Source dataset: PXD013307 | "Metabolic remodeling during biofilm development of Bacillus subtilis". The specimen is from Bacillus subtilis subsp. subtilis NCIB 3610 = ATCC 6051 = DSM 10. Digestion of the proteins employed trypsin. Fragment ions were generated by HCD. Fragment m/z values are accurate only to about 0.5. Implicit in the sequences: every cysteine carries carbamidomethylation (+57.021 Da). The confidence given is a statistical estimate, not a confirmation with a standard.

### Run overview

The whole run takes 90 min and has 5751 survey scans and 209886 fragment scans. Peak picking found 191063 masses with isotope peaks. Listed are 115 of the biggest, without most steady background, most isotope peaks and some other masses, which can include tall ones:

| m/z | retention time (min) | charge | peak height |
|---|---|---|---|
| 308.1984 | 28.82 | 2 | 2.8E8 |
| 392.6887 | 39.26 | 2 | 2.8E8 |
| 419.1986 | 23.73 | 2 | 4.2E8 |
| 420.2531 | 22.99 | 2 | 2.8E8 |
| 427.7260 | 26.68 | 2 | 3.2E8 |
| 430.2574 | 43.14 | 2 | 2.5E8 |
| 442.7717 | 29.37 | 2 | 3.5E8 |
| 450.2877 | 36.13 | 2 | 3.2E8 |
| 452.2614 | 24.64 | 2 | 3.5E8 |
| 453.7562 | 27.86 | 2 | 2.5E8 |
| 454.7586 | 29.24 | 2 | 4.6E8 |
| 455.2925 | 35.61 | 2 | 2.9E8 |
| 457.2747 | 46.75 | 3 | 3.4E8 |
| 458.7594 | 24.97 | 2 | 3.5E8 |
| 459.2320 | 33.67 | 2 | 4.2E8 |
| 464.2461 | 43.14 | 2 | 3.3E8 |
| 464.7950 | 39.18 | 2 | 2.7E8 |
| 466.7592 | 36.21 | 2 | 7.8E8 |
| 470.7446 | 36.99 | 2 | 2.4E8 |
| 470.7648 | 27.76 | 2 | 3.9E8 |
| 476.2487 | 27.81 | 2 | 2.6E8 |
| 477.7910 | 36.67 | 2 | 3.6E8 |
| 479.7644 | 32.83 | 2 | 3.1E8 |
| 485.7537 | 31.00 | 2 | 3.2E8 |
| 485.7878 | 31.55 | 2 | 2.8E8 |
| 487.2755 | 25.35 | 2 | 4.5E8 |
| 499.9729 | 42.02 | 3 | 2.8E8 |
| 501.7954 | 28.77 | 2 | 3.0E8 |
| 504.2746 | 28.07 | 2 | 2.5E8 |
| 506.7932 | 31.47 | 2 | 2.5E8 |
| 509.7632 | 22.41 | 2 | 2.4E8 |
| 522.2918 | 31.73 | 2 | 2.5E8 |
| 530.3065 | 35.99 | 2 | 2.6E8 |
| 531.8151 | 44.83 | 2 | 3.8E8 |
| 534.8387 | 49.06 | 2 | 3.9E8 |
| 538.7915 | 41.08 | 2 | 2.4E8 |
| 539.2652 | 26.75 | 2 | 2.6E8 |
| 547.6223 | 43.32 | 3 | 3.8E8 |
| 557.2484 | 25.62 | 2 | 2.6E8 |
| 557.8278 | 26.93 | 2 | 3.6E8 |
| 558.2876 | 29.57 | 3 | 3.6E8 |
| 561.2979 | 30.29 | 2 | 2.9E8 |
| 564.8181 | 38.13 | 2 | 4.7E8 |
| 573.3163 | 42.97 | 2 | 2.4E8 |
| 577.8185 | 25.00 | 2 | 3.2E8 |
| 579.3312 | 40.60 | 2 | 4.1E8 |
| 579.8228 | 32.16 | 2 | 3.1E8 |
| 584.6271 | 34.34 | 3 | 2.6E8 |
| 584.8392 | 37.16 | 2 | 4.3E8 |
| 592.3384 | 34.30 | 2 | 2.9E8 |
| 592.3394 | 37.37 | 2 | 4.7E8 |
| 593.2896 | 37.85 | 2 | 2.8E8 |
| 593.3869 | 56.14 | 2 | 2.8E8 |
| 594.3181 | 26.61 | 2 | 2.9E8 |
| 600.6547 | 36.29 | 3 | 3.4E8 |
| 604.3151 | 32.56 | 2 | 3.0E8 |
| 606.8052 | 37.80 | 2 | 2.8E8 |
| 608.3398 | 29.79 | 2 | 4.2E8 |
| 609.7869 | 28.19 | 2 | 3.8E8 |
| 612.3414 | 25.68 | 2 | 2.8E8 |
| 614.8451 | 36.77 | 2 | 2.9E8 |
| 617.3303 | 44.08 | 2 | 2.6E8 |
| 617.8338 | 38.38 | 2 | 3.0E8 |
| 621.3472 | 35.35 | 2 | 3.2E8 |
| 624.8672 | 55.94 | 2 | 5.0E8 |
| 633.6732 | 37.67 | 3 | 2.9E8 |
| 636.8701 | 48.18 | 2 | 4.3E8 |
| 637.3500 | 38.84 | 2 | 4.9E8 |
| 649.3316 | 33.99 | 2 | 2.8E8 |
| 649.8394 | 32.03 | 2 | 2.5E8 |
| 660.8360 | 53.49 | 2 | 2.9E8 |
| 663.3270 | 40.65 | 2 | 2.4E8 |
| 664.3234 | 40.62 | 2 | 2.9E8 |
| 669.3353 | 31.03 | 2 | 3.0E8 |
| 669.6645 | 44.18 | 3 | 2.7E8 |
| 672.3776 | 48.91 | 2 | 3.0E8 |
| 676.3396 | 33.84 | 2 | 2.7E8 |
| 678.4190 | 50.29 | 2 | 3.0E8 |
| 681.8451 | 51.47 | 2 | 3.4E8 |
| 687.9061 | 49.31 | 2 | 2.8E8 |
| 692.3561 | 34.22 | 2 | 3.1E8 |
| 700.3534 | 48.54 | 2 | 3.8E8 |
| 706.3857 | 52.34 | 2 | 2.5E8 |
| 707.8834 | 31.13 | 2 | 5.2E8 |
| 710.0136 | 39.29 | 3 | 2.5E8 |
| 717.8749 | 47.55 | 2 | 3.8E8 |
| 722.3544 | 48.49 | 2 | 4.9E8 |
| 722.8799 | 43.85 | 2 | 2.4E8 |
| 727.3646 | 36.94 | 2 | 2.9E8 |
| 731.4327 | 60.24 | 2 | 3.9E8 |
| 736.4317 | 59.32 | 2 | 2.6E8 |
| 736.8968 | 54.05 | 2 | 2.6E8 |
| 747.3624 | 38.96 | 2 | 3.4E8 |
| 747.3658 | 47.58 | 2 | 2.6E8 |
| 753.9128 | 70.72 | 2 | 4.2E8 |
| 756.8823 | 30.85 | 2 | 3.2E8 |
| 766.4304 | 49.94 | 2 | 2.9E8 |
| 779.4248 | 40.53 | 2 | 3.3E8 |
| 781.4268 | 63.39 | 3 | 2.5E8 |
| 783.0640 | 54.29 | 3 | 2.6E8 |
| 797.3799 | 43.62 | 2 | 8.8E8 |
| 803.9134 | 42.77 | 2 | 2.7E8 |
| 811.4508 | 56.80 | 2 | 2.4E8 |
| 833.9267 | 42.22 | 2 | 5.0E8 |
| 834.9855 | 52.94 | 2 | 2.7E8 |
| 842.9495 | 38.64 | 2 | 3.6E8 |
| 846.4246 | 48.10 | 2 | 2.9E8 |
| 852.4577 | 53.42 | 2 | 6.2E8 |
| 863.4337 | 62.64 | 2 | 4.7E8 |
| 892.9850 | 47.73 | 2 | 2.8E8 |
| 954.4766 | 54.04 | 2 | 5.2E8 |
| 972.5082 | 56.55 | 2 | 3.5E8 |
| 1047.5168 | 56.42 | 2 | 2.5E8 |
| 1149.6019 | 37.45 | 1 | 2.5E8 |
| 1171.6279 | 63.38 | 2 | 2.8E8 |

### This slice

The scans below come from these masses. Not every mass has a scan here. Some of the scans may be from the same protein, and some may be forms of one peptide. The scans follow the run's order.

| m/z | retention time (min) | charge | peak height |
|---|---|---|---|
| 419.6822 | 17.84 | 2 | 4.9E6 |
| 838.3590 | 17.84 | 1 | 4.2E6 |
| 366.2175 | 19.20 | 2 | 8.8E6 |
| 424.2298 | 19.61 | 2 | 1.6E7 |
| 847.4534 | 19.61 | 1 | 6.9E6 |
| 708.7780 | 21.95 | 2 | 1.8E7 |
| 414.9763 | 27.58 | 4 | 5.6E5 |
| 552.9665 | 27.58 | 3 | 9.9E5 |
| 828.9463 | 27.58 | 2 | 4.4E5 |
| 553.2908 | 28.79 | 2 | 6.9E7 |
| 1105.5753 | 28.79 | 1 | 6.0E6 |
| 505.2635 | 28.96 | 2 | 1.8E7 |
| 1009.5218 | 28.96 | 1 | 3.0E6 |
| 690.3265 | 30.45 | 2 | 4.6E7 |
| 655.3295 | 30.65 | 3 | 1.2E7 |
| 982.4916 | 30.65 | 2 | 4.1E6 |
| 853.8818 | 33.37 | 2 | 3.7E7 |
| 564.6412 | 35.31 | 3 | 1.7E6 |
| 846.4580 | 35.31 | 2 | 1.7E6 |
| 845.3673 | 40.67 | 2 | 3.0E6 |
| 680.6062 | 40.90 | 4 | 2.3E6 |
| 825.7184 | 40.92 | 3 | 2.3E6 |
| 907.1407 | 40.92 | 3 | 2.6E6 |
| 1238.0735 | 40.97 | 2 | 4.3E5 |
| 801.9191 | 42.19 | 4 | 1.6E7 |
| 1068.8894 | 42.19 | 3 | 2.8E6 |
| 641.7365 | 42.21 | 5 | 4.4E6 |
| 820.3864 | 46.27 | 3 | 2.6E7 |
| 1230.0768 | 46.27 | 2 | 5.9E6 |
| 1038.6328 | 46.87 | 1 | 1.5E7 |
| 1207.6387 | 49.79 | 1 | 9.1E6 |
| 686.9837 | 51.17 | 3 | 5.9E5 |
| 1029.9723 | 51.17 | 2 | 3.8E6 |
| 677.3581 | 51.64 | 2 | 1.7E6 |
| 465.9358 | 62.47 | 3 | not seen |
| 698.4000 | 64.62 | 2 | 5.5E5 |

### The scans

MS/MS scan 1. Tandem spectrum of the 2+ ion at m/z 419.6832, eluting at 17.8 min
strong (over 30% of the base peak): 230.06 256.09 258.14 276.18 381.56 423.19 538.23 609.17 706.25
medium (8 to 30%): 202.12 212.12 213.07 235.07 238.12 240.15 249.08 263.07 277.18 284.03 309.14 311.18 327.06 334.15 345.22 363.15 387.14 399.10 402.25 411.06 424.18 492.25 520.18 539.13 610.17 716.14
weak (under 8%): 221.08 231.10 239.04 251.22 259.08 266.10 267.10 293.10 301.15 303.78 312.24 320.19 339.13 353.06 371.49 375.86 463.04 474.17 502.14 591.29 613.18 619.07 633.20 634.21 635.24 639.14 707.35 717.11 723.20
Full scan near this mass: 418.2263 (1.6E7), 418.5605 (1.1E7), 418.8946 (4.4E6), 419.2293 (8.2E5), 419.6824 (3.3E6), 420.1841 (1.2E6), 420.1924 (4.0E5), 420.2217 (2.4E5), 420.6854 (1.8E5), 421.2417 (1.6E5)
What each peak is: 276.18 = y2 +EK | 423.19 = y3 +F | 538.23 = y4 +D | 609.17 = y5 +A | 230.06 = b2 +DN | 301.15 = b3 +A | 258.14 = y2-18 | 520.18 = y4-18 | 591.29 = y5-18 | 212.12 = b2-18 | 213.07 = b2-17 | 284.03 = b3-17 | 399.10 = b4-17 | 202.12 = a2 | 424.18 = y3 13C | 539.13 = y4 13C | 610.17 = y5 13C
Sequence: DNADFEK
Confidence: 0.99
Source protein: Uncharacterized lipoprotein YcdA (ycdA, O34538)

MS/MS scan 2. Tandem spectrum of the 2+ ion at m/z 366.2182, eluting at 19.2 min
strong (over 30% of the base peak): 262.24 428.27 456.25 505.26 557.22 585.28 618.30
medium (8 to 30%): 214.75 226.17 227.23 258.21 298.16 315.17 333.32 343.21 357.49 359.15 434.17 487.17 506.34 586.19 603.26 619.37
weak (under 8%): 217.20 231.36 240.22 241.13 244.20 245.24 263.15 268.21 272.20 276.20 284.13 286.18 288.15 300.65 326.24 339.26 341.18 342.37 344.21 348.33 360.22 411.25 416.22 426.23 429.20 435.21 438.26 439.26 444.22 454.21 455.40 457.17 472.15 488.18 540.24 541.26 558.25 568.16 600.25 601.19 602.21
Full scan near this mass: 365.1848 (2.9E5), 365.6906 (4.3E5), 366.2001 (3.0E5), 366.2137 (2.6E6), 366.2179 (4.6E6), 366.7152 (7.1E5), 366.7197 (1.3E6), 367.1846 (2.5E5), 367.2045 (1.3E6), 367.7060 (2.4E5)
What each peak is: 262.24 = y2 +DK | 434.17 = y4 +TA | 505.26 = y5 +A | 618.30 = y6 +L | 227.23 = b2 +IL | 298.16 = b3 +A | 585.28 = b6 +TAD | 315.17 = y3-18 | 416.22 = y4-18 | 357.49 = p-18^2 | 435.21 = y4 13C | 506.34 = y5 13C | 586.19 = b6 13C | 619.37 = y6 13C
Sequence: ILATADK
Confidence: 0.99
Source protein: Uncharacterized lipoprotein YcdA (ycdA, O34538)

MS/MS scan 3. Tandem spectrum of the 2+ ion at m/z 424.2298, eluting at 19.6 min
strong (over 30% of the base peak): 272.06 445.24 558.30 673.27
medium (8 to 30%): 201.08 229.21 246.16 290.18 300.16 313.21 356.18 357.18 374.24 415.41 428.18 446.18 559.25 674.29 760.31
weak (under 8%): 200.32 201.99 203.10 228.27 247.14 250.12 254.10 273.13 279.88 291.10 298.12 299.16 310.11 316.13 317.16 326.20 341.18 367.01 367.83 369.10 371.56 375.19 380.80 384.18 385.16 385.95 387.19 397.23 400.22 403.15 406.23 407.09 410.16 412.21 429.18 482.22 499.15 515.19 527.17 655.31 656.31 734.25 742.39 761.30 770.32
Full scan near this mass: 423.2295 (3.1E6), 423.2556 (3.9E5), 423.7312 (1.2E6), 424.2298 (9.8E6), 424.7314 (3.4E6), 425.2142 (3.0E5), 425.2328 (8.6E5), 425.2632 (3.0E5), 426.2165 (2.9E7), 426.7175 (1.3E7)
What each peak is: 246.16 = y2 +VK | 374.24 = y3 +Q | 445.24 = y4 +A | 558.30 = y5 +I | 673.27 = y6 +D | 760.31 = y7 +S | 290.18 = b3 +SSD | 403.15 = b4 +I | 229.21 = y2-17 | 356.18 = y3-18 | 357.18 = y3-17 | 428.18 = y4-17 | 655.31 = y6-18 | 656.31 = y6-17 | 742.39 = y7-18 | 272.06 = b3-18 | 385.16 = b4-18 | 415.41 = p-18^2 | 429.18 = y4-17 13C | 446.18 = y4 13C | 559.25 = y5 13C | 674.29 = y6 13C | 761.30 = y7 13C
Sequence: SSDIAQVK
Confidence: 0.99
Source protein: Uncharacterized lipoprotein YcdA (ycdA, O34538)

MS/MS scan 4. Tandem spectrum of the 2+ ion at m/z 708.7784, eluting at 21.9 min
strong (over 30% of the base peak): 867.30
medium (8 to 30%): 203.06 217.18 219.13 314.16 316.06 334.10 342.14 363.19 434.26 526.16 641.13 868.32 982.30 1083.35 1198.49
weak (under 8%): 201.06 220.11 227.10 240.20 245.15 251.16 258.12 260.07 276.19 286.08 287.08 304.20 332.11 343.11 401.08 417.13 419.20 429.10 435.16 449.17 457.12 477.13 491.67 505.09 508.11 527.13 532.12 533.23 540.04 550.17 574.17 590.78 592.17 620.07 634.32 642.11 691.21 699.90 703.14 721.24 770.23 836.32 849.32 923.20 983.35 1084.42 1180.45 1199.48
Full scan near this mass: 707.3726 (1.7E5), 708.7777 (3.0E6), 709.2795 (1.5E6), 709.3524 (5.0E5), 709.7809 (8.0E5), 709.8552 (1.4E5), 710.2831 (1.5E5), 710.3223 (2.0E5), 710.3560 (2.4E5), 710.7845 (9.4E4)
What each peak is: 276.19 = y2 +EK | 363.19 = y3 +S | 526.16 = y4 +Y | 641.13 = y5 +D | 770.23 = y6 +E | 867.30 = y7 +P | 434.26 = y7^2 | 982.30 = y8 +D | 1083.35 = y9 +T | 1198.49 = y10 +D | 219.13 = b2 +MS | 334.10 = b3 +D | 550.17 = b5 +TD | 258.12 = y2-18 | 849.32 = y7-18 | 1180.45 = y10-18 | 201.06 = b2-18 | 316.06 = b3-18 | 417.13 = b4-18 | 532.12 = b5-18 | 699.90 = p-18^2 | 527.13 = y4 13C | 642.11 = y5 13C | 868.32 = y7 13C | 983.35 = y8 13C | 1084.42 = y9 13C | 1199.48 = y10 13C
Sequence: MSDTDPEDYSEK
Confidence: 0.99
Source protein: Uncharacterized lipoprotein YcdA (ycdA, O34538)

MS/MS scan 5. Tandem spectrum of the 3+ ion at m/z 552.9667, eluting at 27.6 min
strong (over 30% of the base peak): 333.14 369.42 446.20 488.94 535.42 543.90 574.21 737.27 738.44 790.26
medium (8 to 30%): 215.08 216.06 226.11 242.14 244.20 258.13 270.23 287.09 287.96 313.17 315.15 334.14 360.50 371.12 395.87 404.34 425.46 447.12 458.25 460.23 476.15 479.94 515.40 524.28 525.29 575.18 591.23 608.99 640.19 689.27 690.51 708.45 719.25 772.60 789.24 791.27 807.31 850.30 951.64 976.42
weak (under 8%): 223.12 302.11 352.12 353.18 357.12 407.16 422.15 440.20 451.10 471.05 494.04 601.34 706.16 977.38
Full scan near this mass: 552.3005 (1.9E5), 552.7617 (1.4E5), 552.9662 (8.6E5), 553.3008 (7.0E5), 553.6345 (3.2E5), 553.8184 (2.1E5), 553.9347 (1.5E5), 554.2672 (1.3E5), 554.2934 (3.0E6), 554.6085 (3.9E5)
What each peak is: 425.46 = y3 +YDK | 737.27 = y6 +PSK | 369.42 = y6^2 | 951.64 = y8 +TL | 601.34 = y10^2 +SY | 708.45 = y12^2 +DV | 772.60 = y13^2 +K | 242.14 = b2 +IK | 357.12 = b3 +D | 404.34 = b7^2 | 244.20 = y2-18 | 407.16 = y3-18 | 543.90 = b10-18^2 | 515.40 = a5 or y13^3 | 738.44 = y6 13C
Sequence: IKDVSYTLPSKYDK
Confidence: 0.99
Source protein: Uncharacterized lipoprotein YcdA (ycdA, O34538)

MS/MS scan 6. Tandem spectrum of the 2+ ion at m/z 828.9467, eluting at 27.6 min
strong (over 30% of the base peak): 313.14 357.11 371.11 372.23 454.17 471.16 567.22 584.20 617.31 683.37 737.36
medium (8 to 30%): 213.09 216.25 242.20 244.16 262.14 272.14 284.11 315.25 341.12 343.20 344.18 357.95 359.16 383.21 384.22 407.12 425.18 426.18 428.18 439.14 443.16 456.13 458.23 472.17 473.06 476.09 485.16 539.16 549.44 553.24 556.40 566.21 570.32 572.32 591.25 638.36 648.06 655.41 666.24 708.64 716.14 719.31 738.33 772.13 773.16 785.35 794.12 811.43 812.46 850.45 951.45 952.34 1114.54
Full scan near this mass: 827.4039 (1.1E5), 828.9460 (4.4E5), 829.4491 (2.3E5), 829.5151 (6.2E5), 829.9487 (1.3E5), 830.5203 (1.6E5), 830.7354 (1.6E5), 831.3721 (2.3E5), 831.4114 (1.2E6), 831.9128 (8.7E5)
Same neutral mass as scan 5, in a different charge state and at about the same time. The peaks in common include that scan's b2, b3, y3, y6 and y8.
What each peak is: 262.14 = y2 +DK | 425.18 = y3 +Y | 553.24 = y4 +K | 737.36 = y6 +PS | 850.45 = y7 +L | 951.45 = y8 +T | 1114.54 = y9 +Y | 242.20 = b2 +IK | 357.11 = b3 +D | 456.13 = b4 +V | 617.31 = b11^2 | 719.31 = y6-18 | 439.14 = b4-17 | 428.18 = a4 | 738.33 = y6 13C
Sequence: IKDVSYTLPSKYDK
Confidence: 0.99
Source protein: Uncharacterized lipoprotein YcdA (ycdA, O34538)

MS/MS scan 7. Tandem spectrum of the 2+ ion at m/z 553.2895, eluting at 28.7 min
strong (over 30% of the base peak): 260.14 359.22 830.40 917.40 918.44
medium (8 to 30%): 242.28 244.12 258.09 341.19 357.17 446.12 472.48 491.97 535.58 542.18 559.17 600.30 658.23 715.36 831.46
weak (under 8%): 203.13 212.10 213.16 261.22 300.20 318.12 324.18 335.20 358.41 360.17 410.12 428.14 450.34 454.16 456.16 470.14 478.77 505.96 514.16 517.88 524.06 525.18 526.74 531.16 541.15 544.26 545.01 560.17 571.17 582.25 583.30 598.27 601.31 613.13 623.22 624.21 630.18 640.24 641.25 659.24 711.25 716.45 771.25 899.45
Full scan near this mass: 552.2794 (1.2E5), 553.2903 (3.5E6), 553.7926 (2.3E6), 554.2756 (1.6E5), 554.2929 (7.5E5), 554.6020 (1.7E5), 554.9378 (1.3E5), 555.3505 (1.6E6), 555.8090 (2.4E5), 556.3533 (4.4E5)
What each peak is: 260.14 = y2 +LK | 359.22 = y3 +V | 472.48 = y4 +L | 600.30 = y5 +Q | 715.36 = y6 +D | 830.40 = y7 +D | 917.40 = y8 +S | 341.19 = y3-18 | 583.30 = y5-17 | 899.45 = y8-18 | 258.09 = b3-18 | 360.17 = y3 13C | 601.31 = y5 13C | 716.45 = y6 13C | 831.46 = y7 13C | 918.44 = y8 13C
Sequence: STSDDQLVLK
Confidence: 0.99
Source protein: Uncharacterized lipoprotein YcdA (ycdA, O34538)

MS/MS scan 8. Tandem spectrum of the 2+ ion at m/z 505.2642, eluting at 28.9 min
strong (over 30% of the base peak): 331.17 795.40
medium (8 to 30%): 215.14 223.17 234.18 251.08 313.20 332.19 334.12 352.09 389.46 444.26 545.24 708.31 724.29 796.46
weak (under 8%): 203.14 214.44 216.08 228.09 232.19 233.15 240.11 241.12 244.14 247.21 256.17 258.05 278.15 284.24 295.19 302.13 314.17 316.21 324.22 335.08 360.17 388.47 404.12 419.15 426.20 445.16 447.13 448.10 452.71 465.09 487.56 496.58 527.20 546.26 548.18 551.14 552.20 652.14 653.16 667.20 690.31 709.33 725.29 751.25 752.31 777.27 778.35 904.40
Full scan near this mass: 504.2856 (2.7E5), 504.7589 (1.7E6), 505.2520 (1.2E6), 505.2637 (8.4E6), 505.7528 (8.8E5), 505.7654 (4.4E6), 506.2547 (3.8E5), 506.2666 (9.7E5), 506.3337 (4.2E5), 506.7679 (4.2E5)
What each peak is: 234.18 = y2 +SK | 331.17 = y3 +P | 444.26 = y4 +L | 545.24 = y5 +T | 708.31 = y6 +Y | 795.40 = y7 +S | 215.14 = b2 +DV | 302.13 = b3 +S | 465.09 = b4 +Y | 313.20 = y3-18 | 284.24 = b3-18 | 447.13 = b4-18 | 445.16 = y4 13C | 448.10 = b4-18 13C | 546.26 = y5 13C | 709.33 = y6 13C | 796.46 = y7 13C
Sequence: DVSYTLPSK
Confidence: 0.99
Source protein: Uncharacterized lipoprotein YcdA (ycdA, O34538)

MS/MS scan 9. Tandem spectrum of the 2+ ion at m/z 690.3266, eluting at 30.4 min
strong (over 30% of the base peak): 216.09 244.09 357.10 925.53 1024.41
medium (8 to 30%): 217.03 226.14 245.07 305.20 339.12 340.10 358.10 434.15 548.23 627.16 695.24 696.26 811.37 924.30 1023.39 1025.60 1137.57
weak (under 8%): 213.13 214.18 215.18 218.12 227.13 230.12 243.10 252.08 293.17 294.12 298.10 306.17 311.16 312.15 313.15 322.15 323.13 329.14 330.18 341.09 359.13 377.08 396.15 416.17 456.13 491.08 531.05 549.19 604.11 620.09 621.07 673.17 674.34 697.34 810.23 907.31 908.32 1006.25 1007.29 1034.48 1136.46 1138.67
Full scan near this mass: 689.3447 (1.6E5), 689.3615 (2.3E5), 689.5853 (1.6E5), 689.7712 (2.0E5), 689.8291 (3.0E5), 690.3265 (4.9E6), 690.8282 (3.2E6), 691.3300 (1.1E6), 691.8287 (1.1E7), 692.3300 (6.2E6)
What each peak is: 218.12 = y2 +AK | 305.20 = y3 +S | 434.15 = y4 +E | 548.23 = y5 +N | 695.24 = y6 +F | 810.23 = y7 +D | 924.30 = y8 +N | 1023.39 = y9 +V | 1136.46 = y10 +I | 244.09 = b2 +NE | 357.10 = b3 +I | 456.13 = b4 +V | 416.17 = y4-18 | 907.31 = y8-17 | 226.14 = b2-18 | 339.12 = b3-18 | 340.10 = b3-17 | 216.09 = a2 | 329.14 = a3
Sequence: NEIVNDFNESAK
Confidence: 0.99
Source protein: Uncharacterized lipoprotein YcdA (ycdA, O34538)

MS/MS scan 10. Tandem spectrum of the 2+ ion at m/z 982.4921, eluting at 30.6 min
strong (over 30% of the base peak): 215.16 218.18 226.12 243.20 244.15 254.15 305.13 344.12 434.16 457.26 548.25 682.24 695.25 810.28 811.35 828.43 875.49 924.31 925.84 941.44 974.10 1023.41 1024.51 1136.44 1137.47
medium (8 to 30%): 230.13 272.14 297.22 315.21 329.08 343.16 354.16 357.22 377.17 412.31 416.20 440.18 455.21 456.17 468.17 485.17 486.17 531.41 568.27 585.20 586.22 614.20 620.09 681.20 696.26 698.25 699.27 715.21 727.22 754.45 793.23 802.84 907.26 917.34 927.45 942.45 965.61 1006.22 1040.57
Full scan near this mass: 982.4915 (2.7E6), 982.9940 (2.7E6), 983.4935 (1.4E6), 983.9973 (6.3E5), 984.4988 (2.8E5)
Compared with scan 9, the neutral mass is about 584.33 Da heavier. The peaks in common include that scan's y3, y4, y5, y6, y7, y8, y9 and y10. Shifted by that mass: scan 9's b2 to 828.43 (b8 here), b3 to 941.44 (b9 here), b4 to 1040.57 (b10 here).
What each peak is: 218.18 = y2 +AK | 305.13 = y3 +S | 434.16 = y4 +E | 548.25 = y5 +N | 695.25 = y6 +F | 810.28 = y7 +D | 924.31 = y8 +N | 1023.41 = y9 +V | 1136.44 = y10 +I | 754.45 = y13^2 +KNE | 875.49 = y16^2 +GAN | 925.84 = y17^2 +T | 215.16 = b2 +IT | 272.14 = b3 +G | 343.16 = b4 +A | 457.26 = b5 +N | 585.20 = b6 +K | 699.27 = b7 +N | 828.43 = b8 +E | 941.44 = b9 +I | 1040.57 = b10 +V | 416.20 = y4-18 | 793.23 = y7-17 | 254.15 = b3-18 | 440.18 = b5-17 | 568.27 = b6-17 | 682.24 = b7-17 | 315.21 = a4 | 811.35 = b8-17 or y14^2 | 586.22 = b6 13C | 696.26 = y6 13C | 942.45 = b9 13C | 1024.51 = y9 13C | 1137.47 = y10 13C
Sequence: ITGANKNEIVNDFNESAK
Confidence: 0.99
Source protein: Uncharacterized lipoprotein YcdA (ycdA, O34538)

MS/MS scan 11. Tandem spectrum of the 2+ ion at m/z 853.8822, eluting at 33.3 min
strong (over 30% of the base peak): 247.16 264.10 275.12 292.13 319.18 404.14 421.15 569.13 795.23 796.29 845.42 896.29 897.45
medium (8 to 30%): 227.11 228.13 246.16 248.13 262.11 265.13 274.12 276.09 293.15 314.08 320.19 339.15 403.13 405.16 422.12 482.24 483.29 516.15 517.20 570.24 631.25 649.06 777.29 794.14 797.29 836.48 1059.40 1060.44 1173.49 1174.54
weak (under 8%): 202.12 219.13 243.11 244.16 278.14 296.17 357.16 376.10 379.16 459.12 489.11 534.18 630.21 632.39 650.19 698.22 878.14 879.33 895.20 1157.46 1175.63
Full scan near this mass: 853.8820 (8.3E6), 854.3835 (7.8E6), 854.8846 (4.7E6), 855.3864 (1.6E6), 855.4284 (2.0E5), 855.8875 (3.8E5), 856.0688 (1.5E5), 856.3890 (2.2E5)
What each peak is: 262.11 = y2 +DK | 319.18 = y3 +G | 482.24 = y4 +Y | 569.13 = y5 +S | 698.22 = y6 +E | 795.23 = y7 +P | 896.29 = y8 +T | 1059.40 = y9 +Y | 1173.49 = y10 +N | 292.13 = b2 +QY | 421.15 = b3 +E | 534.18 = b4 +L | 777.29 = y7-18 | 274.12 = b2-18 | 275.12 = b2-17 | 403.13 = b3-18 | 404.14 = b3-17 | 516.15 = b4-18 | 517.20 = b4-17 | 630.21 = b5-18 | 631.25 = b5-17 | 794.14 = b6-17 | 895.20 = b7-17 | 264.10 = a2 | 405.16 = b3-17 13C | 422.12 = b3 13C | 483.29 = y4 13C | 632.39 = b5-17 13C
Sequence: QYELNYTPESYGDK
Confidence: 0.99
Source protein: Uncharacterized lipoprotein YcdA (ycdA, O34538)

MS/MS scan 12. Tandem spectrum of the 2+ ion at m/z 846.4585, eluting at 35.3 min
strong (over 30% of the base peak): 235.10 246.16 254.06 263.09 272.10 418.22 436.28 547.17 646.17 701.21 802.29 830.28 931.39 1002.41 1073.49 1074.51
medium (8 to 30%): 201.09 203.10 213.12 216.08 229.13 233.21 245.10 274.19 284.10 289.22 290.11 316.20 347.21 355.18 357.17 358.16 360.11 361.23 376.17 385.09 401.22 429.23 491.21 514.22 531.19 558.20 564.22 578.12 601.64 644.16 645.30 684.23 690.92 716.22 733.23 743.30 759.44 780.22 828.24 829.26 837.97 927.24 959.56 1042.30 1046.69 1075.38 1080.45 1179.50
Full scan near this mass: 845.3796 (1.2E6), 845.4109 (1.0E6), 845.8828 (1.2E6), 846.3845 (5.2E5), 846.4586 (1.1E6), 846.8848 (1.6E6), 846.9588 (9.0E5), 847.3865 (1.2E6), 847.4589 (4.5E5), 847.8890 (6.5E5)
What each peak is: 246.16 = y2 +VK | 347.21 = y3 +T | 418.22 = y4 +A | 547.17 = y5 +E | 646.17 = y6 +V | 759.44 = y7 +I | 830.28 = y8 +A | 959.56 = y9 +E | 1074.51 = y10 +D | 203.10 = b2 +TT | 733.23 = b7 | 1046.69 = b10 +EAI | 229.13 = y2-17 | 401.22 = y4-17 | 272.10 = b3-18 | 385.09 = b4-18 | 716.22 = b7-17 | 1075.38 = y10 13C
Sequence: TTSISKDEAIVEATVK
Confidence: 0.99
Source protein: Uncharacterized lipoprotein YcdA (ycdA, O34538)

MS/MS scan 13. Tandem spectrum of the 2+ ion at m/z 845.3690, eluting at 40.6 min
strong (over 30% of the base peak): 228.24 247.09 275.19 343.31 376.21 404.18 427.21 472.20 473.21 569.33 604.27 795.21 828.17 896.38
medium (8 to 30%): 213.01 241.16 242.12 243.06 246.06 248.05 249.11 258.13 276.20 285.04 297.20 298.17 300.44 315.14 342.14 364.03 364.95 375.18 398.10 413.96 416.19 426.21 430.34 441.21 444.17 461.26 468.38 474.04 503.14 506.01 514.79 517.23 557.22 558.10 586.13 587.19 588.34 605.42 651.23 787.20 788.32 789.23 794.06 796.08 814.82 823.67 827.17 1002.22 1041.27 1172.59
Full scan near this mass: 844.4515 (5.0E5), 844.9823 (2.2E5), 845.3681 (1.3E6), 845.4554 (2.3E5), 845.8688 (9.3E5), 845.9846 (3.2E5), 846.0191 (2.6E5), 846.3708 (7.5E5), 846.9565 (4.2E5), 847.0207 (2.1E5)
Relative to scan 11, the neutral mass is about 17.03 Da lighter. The peaks in common include that scan's y5, y7 and y8. Shifted by that mass: that scan's b2 to 275.19, b3 to 404.18, b4 to 517.23.
What each peak is: 569.33 = y5 | 795.21 = y7 +PE | 896.38 = y8 +T | 275.19 = b2 +[Gln->pyro-Glu]-QY | 404.18 = b3 +E | 517.23 = b4 +L | 258.13 = b2-17 | 247.09 = a2 | 376.21 = a3 | 796.08 = y7 13C
Sequence: [Gln->pyro-Glu]-QYELNYTPESYGDK
Confidence: 0.90
Source protein: Uncharacterized lipoprotein YcdA (ycdA, O34538)

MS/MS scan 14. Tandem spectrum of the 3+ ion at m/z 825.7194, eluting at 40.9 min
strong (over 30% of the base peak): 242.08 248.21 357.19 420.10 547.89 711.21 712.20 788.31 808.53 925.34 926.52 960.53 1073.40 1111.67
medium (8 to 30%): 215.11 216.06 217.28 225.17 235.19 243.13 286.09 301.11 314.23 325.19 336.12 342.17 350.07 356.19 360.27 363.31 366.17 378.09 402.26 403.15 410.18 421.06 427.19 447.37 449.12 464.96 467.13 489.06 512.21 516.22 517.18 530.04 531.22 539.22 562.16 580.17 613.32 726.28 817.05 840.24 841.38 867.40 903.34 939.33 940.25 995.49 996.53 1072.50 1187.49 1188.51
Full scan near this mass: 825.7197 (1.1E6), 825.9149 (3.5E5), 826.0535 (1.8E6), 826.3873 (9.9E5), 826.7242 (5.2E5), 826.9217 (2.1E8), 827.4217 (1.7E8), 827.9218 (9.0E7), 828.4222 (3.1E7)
What each peak is: 248.21 = y2 +TK | 420.10 = y4 +GD | 547.89 = y5 +Q | 711.21 = y6 +Y | 356.19 = y6^2 | 925.34 = y8 +TL | 1072.50 = y9 +F | 1187.49 = y10 +D | 216.06 = b2 +NT | 516.22 = b5 +GKD | 613.32 = b6 +P | 726.28 = b7 +L | 840.24 = b8 +N | 939.33 = b9 +V | 531.22 = y5-17 | 421.06 = y4 13C | 712.20 = y6 13C | 841.38 = b8 13C
Sequence: NTGKDPLNVDSM[Oxidation]DFTLYQGDTK
Confidence: 0.99
Source protein: Uncharacterized lipoprotein YcdA (ycdA, O34538)

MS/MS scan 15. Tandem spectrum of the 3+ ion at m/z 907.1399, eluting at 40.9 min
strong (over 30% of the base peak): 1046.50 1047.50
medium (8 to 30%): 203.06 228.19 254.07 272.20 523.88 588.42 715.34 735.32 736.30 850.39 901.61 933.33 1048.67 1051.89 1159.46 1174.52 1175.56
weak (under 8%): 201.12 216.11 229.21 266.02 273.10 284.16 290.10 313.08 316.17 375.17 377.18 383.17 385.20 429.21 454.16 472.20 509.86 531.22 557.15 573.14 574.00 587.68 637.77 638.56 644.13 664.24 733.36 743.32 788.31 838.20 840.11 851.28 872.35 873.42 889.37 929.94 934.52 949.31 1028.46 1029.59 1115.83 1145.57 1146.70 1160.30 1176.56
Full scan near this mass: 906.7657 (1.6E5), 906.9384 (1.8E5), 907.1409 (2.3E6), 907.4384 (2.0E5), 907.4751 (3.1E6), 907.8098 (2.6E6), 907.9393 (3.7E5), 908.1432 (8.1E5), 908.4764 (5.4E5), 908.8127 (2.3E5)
What each peak is: 377.18 = y3 +SDR | 664.24 = y6 +SSL | 735.32 = y7 +A | 850.39 = y8 +D | 1174.52 = y11 +KPV | 1051.89 = y20^2 | 1159.46 = y22^2 +SK | 203.06 = b2 +TT | 733.36 = b7 | 933.33 = b9 +EA | 1145.57 = b11 +IV | 385.20 = b4-18 | 375.17 = a4 | 272.20 = y2-18 or b3-18 | 523.88 = b10^2 or y10^2 | 1046.50 = y10 or b10 | 736.30 = y7 13C | 851.28 = y8 13C | 934.52 = b9 13C | 1146.70 = b11 13C | 1175.56 = y11 13C
Sequence: TTSISKDEAIVEATVKPVDASSLSDR
Confidence: 0.98
Source protein: Uncharacterized lipoprotein YcdA (ycdA, O34538)

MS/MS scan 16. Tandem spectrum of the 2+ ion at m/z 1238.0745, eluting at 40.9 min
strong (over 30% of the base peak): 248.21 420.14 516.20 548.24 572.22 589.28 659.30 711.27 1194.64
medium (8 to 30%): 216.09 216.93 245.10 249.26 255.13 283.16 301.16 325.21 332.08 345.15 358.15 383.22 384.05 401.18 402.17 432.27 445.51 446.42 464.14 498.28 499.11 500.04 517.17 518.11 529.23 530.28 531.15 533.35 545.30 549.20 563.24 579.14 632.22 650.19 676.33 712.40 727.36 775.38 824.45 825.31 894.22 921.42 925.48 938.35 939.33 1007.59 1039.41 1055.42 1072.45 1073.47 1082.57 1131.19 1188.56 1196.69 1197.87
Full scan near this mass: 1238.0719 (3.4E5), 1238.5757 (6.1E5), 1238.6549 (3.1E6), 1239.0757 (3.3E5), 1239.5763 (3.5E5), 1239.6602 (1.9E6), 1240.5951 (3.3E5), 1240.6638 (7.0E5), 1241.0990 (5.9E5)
The same neutral mass as scan 14, in a different charge state and at about the same time. Shared peaks include that scan's b5, b9, y2, y4, y5, y6, y8 and y9.
What each peak is: 248.21 = y2 +TK | 420.14 = y4 +GD | 548.24 = y5 +Q | 711.27 = y6 +Y | 824.45 = y7 +L | 925.48 = y8 +T | 1072.45 = y9 +F | 216.09 = b2 +NT | 401.18 = b4 +GK | 516.20 = b5 +D | 939.33 = b9 | 345.15 = y3-18 | 402.17 = y4-18 | 255.13 = b3-18 | 383.22 = b4-18 | 498.28 = b5-18 | 921.42 = b9-18 | 245.10 = a3 | 517.17 = b5 13C | 549.20 = y5 13C | 712.40 = y6 13C
Sequence: NTGKDPLNVDSM[Oxidation]DFTLYQGDTK
Confidence: 0.99
Source protein: Uncharacterized lipoprotein YcdA (ycdA, O34538)

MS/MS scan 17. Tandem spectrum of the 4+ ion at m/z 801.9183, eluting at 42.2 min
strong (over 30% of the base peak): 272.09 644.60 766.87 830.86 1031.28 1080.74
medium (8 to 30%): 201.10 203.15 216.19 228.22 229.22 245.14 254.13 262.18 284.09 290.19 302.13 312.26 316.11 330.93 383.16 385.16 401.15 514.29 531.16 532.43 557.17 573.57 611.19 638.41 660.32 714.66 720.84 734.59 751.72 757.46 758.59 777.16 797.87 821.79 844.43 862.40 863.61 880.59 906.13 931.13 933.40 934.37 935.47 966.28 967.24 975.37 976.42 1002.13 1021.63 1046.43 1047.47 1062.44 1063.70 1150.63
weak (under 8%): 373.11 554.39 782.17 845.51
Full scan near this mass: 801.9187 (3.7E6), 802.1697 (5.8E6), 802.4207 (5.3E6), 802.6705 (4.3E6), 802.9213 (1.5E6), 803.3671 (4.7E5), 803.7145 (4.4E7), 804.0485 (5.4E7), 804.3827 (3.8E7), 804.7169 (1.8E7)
What each peak is: 262.18 = y2 +DK | 660.32 = y5 +RIE | 975.37 = y8 +LSD | 1062.44 = y9 +S | 766.87 = y14^2 | 830.86 = y15^2 +K | 966.28 = y18^2 +ATV | 644.60 = y18^3 | 906.13 = y25^3 | 203.15 = b2 +TT | 290.19 = b3 +S | 933.40 = b9 | 1046.43 = b10 +I | 573.57 = b11^2 +V | 935.47 = b18^2 | 245.14 = y2-17 | 373.11 = y3-18 | 272.09 = b3-18 | 385.16 = b4-18 | 844.43 = b8-18 or y7-18 | 862.40 = y7 or b8 | 934.37 = b9 13C
Sequence: TTSISKDEAIVEATVKPVDASSLSDRIEDK
Confidence: 0.99
Source protein: Uncharacterized lipoprotein YcdA (ycdA, O34538)

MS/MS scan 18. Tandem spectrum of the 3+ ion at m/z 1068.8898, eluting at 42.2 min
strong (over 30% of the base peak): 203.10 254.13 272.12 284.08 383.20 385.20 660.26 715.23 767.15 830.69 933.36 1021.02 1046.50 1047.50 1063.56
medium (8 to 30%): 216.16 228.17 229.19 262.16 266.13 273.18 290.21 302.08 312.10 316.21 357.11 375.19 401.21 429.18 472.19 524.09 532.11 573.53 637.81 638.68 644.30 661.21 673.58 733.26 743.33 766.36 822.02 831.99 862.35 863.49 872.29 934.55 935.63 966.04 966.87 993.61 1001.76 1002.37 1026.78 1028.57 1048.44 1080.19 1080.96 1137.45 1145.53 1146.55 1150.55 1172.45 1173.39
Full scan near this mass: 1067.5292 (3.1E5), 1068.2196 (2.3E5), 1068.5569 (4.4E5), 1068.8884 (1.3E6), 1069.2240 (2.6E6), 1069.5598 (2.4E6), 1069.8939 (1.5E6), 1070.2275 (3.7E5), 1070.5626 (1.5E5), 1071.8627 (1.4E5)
Same neutral mass as scan 17, in a different charge state and at about the same time. The peaks in common include that scan's b3, b9, b10, b11^2, y2, y5, y15^2 and y18^2.
What each peak is: 262.16 = y2 +DK | 660.26 = y5 +RIE | 766.36 = y14^2 | 830.69 = y15^2 +K | 966.04 = y18^2 +ATV | 1080.19 = y20^2 +VE | 1001.76 = y28^3 | 203.10 = b2 +TT | 290.21 = b3 +S | 733.26 = b7 | 933.36 = b9 +EA | 1046.50 = b10 +I | 1145.53 = b11 +V | 573.53 = b11^2 | 637.81 = b12^2 +E | 673.58 = b13^2 +A | 272.12 = b3-18 | 385.20 = b4-18 | 472.19 = b5-18 | 375.19 = a4 | 715.23 = b21^3 or b7-18 | 862.35 = y7 or b8 | 1028.57 = b20^2 or b10-18 | 1172.45 = y22^2 or b23^2 | 661.21 = y5 13C | 1047.50 = b10 13C | 1146.55 = b11 13C
Sequence: TTSISKDEAIVEATVKPVDASSLSDRIEDK
Confidence: 0.99
Source protein: Uncharacterized lipoprotein YcdA (ycdA, O34538)

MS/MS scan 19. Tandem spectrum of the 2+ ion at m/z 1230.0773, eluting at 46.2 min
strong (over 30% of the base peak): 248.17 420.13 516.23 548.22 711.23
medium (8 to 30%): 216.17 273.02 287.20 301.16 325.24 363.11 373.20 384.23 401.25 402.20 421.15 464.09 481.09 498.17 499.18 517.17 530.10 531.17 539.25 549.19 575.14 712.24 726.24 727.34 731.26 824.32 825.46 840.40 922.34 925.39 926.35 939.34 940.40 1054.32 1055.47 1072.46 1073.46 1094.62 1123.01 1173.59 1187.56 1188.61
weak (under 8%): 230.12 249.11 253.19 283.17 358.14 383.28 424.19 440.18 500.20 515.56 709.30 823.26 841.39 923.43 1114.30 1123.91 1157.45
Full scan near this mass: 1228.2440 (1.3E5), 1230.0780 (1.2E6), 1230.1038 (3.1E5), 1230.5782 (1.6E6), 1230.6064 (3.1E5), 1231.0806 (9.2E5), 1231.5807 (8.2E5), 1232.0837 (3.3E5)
Against scan 16, the neutral mass is about 15.99 Da lighter. Recurring here: that scan's b9, y2, y4, y5, y6, y7, y8 and y9.
What each peak is: 248.17 = y2 +TK | 363.11 = y3 +D | 420.13 = y4 +G | 548.22 = y5 +Q | 711.23 = y6 +Y | 824.32 = y7 +L | 925.39 = y8 +T | 1072.46 = y9 +F | 1187.56 = y10 +D | 216.17 = b2 +NT | 273.02 = b3 +G | 401.25 = b4 +K | 516.23 = b5 +D | 726.24 = b7 +PL | 840.40 = b8 +N | 939.34 = b9 +V | 1054.32 = b10 +D | 230.12 = y2-18 | 530.10 = y5-18 | 531.17 = y5-17 | 383.28 = b4-18 | 384.23 = b4-17 | 498.17 = b5-18 | 499.18 = b5-17 | 709.30 = b7-17 | 823.26 = b8-17 | 922.34 = b9-17 | 373.20 = a4 | 421.15 = y4 13C | 500.20 = b5-17 13C | 517.17 = b5 13C | 549.19 = y5 13C | 712.24 = y6 13C | 727.34 = b7 13C | 923.43 = b9-17 13C
Sequence: NTGKDPLNVDSMDFTLYQGDTK
Confidence: 0.99
Source protein: Uncharacterized lipoprotein YcdA (ycdA, O34538)

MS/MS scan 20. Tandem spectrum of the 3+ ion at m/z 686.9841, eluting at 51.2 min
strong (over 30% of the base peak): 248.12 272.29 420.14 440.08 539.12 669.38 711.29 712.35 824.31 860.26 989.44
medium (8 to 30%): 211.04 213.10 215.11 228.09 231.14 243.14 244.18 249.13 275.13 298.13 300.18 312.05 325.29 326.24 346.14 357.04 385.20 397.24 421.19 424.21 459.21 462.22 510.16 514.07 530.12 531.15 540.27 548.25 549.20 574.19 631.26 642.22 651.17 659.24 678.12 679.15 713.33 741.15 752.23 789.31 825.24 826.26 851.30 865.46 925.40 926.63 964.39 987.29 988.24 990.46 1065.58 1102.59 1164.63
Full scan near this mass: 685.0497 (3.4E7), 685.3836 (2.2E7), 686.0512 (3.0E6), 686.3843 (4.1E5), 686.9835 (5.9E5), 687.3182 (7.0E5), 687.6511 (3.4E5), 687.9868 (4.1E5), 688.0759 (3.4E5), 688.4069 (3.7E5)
Relative to scan 19, the neutral mass is about 400.21 Da lighter. Shared peaks include scan 19's y2, y4, y5, y6, y7 and y8. Moved by the same mass: scan 19's b7 to 326.24 (b3 here), b8 to 440.08 (b4 here), b9 to 539.12 (b5 here).
What each peak is: 248.12 = y2 +TK | 420.14 = y4 +GD | 548.25 = y5 +Q | 711.29 = y6 +Y | 824.31 = y7 +L | 925.40 = y8 +T | 213.10 = b2 +DP | 326.24 = b3 +L | 440.08 = b4 +N | 539.12 = b5 +V | 987.29 = b9 | 531.15 = y5-17 | 298.13 = a3 | 712.35 = y6 13C
Sequence: DPLNVDSMDFTLYQGDTK
Confidence: 0.99
Source protein: Uncharacterized lipoprotein YcdA (ycdA, O34538)

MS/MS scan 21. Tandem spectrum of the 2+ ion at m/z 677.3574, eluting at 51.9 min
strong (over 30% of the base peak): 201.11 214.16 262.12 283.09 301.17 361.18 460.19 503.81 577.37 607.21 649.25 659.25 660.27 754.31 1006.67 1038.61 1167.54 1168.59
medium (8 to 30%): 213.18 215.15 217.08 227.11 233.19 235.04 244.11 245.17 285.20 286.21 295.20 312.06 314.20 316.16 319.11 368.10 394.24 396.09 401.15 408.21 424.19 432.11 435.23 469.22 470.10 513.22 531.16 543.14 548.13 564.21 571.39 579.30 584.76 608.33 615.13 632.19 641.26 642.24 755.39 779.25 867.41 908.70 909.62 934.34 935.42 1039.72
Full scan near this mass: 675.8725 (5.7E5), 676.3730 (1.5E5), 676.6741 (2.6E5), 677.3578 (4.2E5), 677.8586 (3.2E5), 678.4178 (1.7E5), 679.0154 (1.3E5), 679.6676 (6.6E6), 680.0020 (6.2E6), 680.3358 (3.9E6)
What each peak is: 262.12 = y2 +DK | 361.18 = y3 +V | 460.19 = y4 +V | 607.21 = y5 +F | 754.31 = y6 +F | 867.41 = y7 +L | 1038.61 = y9 +GN | 1167.54 = y10 +E | 316.16 = b3 +SVE | 244.11 = y2-18 | 469.22 = b5-18 | 470.10 = b5-17 | 608.33 = y5 13C | 755.39 = y6 13C | 1039.72 = y9 13C | 1168.59 = y10 13C
Sequence: SVEGNLFFVVDK
Confidence: 0.99
Source protein: Uncharacterized lipoprotein YcdA (ycdA, O34538)

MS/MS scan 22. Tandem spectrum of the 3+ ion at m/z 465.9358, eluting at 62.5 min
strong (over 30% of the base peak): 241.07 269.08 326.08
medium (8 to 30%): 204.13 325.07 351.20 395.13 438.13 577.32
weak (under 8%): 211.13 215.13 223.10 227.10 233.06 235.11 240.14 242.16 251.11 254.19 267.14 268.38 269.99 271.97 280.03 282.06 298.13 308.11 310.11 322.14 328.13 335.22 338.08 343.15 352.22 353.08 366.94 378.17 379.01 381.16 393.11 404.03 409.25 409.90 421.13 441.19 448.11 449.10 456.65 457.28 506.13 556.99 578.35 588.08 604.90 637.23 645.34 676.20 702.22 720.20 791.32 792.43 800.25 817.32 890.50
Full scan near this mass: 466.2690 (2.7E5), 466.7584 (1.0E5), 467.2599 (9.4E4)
What each peak is: 204.13 = y2 +GK | 351.20 = y3 +F | 577.32 = y5 +LL | 890.50 = y8 +VDV | 343.15 = b4 | 506.13 = b5 +Y | 325.07 = b4-18 | 352.22 = y3 13C | 578.35 = y5 13C
Sequence: ALSAYVDVLLFGK
Confidence: 0.90
Source protein: Uncharacterized lipoprotein YcdA (ycdA, O34538)

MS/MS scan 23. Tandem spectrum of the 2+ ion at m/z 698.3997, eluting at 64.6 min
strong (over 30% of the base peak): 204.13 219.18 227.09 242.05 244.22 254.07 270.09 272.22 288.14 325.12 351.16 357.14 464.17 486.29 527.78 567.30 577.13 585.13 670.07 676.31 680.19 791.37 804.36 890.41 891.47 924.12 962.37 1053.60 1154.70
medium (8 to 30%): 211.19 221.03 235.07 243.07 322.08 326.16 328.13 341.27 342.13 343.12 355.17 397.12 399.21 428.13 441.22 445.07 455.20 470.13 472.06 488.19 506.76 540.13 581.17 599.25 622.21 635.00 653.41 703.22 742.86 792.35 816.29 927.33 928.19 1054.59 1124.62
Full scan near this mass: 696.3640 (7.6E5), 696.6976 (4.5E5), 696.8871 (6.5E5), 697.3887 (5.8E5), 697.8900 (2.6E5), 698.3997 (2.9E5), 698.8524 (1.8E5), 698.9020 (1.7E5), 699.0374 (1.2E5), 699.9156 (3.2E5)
Same neutral mass as scan 22, at another charge, but 2 min later. Shared peaks include that scan's b4, y2, y3 and y8.
What each peak is: 204.13 = y2 +GK | 351.16 = y3 +F | 464.17 = y4 +L | 676.31 = y6 +VL | 791.37 = y7 +D | 890.41 = y8 +V | 1053.60 = y9 +Y | 1124.62 = y10 +A | 272.22 = b3 +ALS | 343.12 = b4 +A | 254.07 = b3-18 | 325.12 = b4-18 | 488.19 = b5-18 | 244.22 = a3 | 792.35 = y7 13C | 1054.59 = y9 13C
Sequence: ALSAYVDVLLFGK
Confidence: 0.99
Source protein: Uncharacterized lipoprotein YcdA (ycdA, O34538)

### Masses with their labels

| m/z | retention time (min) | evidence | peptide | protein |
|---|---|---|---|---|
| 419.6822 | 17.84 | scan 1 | DNADFEK | ycdA |
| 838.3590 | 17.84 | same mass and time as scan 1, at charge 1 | DNADFEK | ycdA |
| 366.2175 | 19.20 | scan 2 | ILATADK | ycdA |
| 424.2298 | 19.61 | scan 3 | SSDIAQVK | ycdA |
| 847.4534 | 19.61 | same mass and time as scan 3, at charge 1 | SSDIAQVK | ycdA |
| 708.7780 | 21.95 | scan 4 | MSDTDPEDYSEK | ycdA |
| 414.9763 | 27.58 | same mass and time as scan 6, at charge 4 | IKDVSYTLPSKYDK | ycdA |
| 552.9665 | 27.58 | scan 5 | IKDVSYTLPSKYDK | ycdA |
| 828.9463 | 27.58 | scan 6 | IKDVSYTLPSKYDK | ycdA |
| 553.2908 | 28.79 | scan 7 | STSDDQLVLK | ycdA |
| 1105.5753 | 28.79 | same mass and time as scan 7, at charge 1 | STSDDQLVLK | ycdA |
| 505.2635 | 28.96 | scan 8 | DVSYTLPSK | ycdA |
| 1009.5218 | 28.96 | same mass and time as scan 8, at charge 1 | DVSYTLPSK | ycdA |
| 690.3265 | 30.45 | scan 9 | NEIVNDFNESAK | ycdA |
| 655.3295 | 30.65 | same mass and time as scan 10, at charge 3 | ITGANKNEIVNDFNESAK | ycdA |
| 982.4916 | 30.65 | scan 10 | ITGANKNEIVNDFNESAK | ycdA |
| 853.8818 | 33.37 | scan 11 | QYELNYTPESYGDK | ycdA |
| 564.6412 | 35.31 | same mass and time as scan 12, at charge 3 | TTSISKDEAIVEATVK | ycdA |
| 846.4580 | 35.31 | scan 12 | TTSISKDEAIVEATVK | ycdA |
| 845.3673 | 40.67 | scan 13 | [Gln->pyro-Glu]-QYELNYTPESYGDK | ycdA |
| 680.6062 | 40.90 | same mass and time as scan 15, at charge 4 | TTSISKDEAIVEATVKPVDASSLSDR | ycdA |
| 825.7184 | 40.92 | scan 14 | NTGKDPLNVDSM[Oxidation]DFTLYQGDTK | ycdA |
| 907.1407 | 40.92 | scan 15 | TTSISKDEAIVEATVKPVDASSLSDR | ycdA |
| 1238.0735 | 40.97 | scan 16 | NTGKDPLNVDSM[Oxidation]DFTLYQGDTK | ycdA |
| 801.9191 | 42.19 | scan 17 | TTSISKDEAIVEATVKPVDASSLSDRIEDK | ycdA |
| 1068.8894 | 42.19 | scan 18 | TTSISKDEAIVEATVKPVDASSLSDRIEDK | ycdA |
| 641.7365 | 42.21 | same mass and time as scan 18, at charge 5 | TTSISKDEAIVEATVKPVDASSLSDRIEDK | ycdA |
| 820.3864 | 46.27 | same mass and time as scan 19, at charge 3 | NTGKDPLNVDSMDFTLYQGDTK | ycdA |
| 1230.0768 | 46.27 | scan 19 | NTGKDPLNVDSMDFTLYQGDTK | ycdA |
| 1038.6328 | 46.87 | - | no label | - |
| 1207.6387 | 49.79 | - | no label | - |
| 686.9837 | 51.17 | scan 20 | DPLNVDSMDFTLYQGDTK | ycdA |
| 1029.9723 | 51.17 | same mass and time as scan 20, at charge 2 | DPLNVDSMDFTLYQGDTK | ycdA |
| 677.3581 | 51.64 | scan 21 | SVEGNLFFVVDK | ycdA |
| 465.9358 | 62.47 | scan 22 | ALSAYVDVLLFGK | ycdA |
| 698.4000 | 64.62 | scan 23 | ALSAYVDVLLFGK | ycdA |

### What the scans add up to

- Scans 1, 2, 3, 4, 5, 6, 7, 8, 9, 10, 11, 12, 13, 14, 15, 16, 17, 18, 19, 20, 21, 22 and 23: 17 peptides of Uncharacterized lipoprotein YcdA (ycdA, O34538). These scans cover residues 39-70, 77-110, 121-132, 135-148, 164-170, 177-214 and 254-283 of its 354 residues.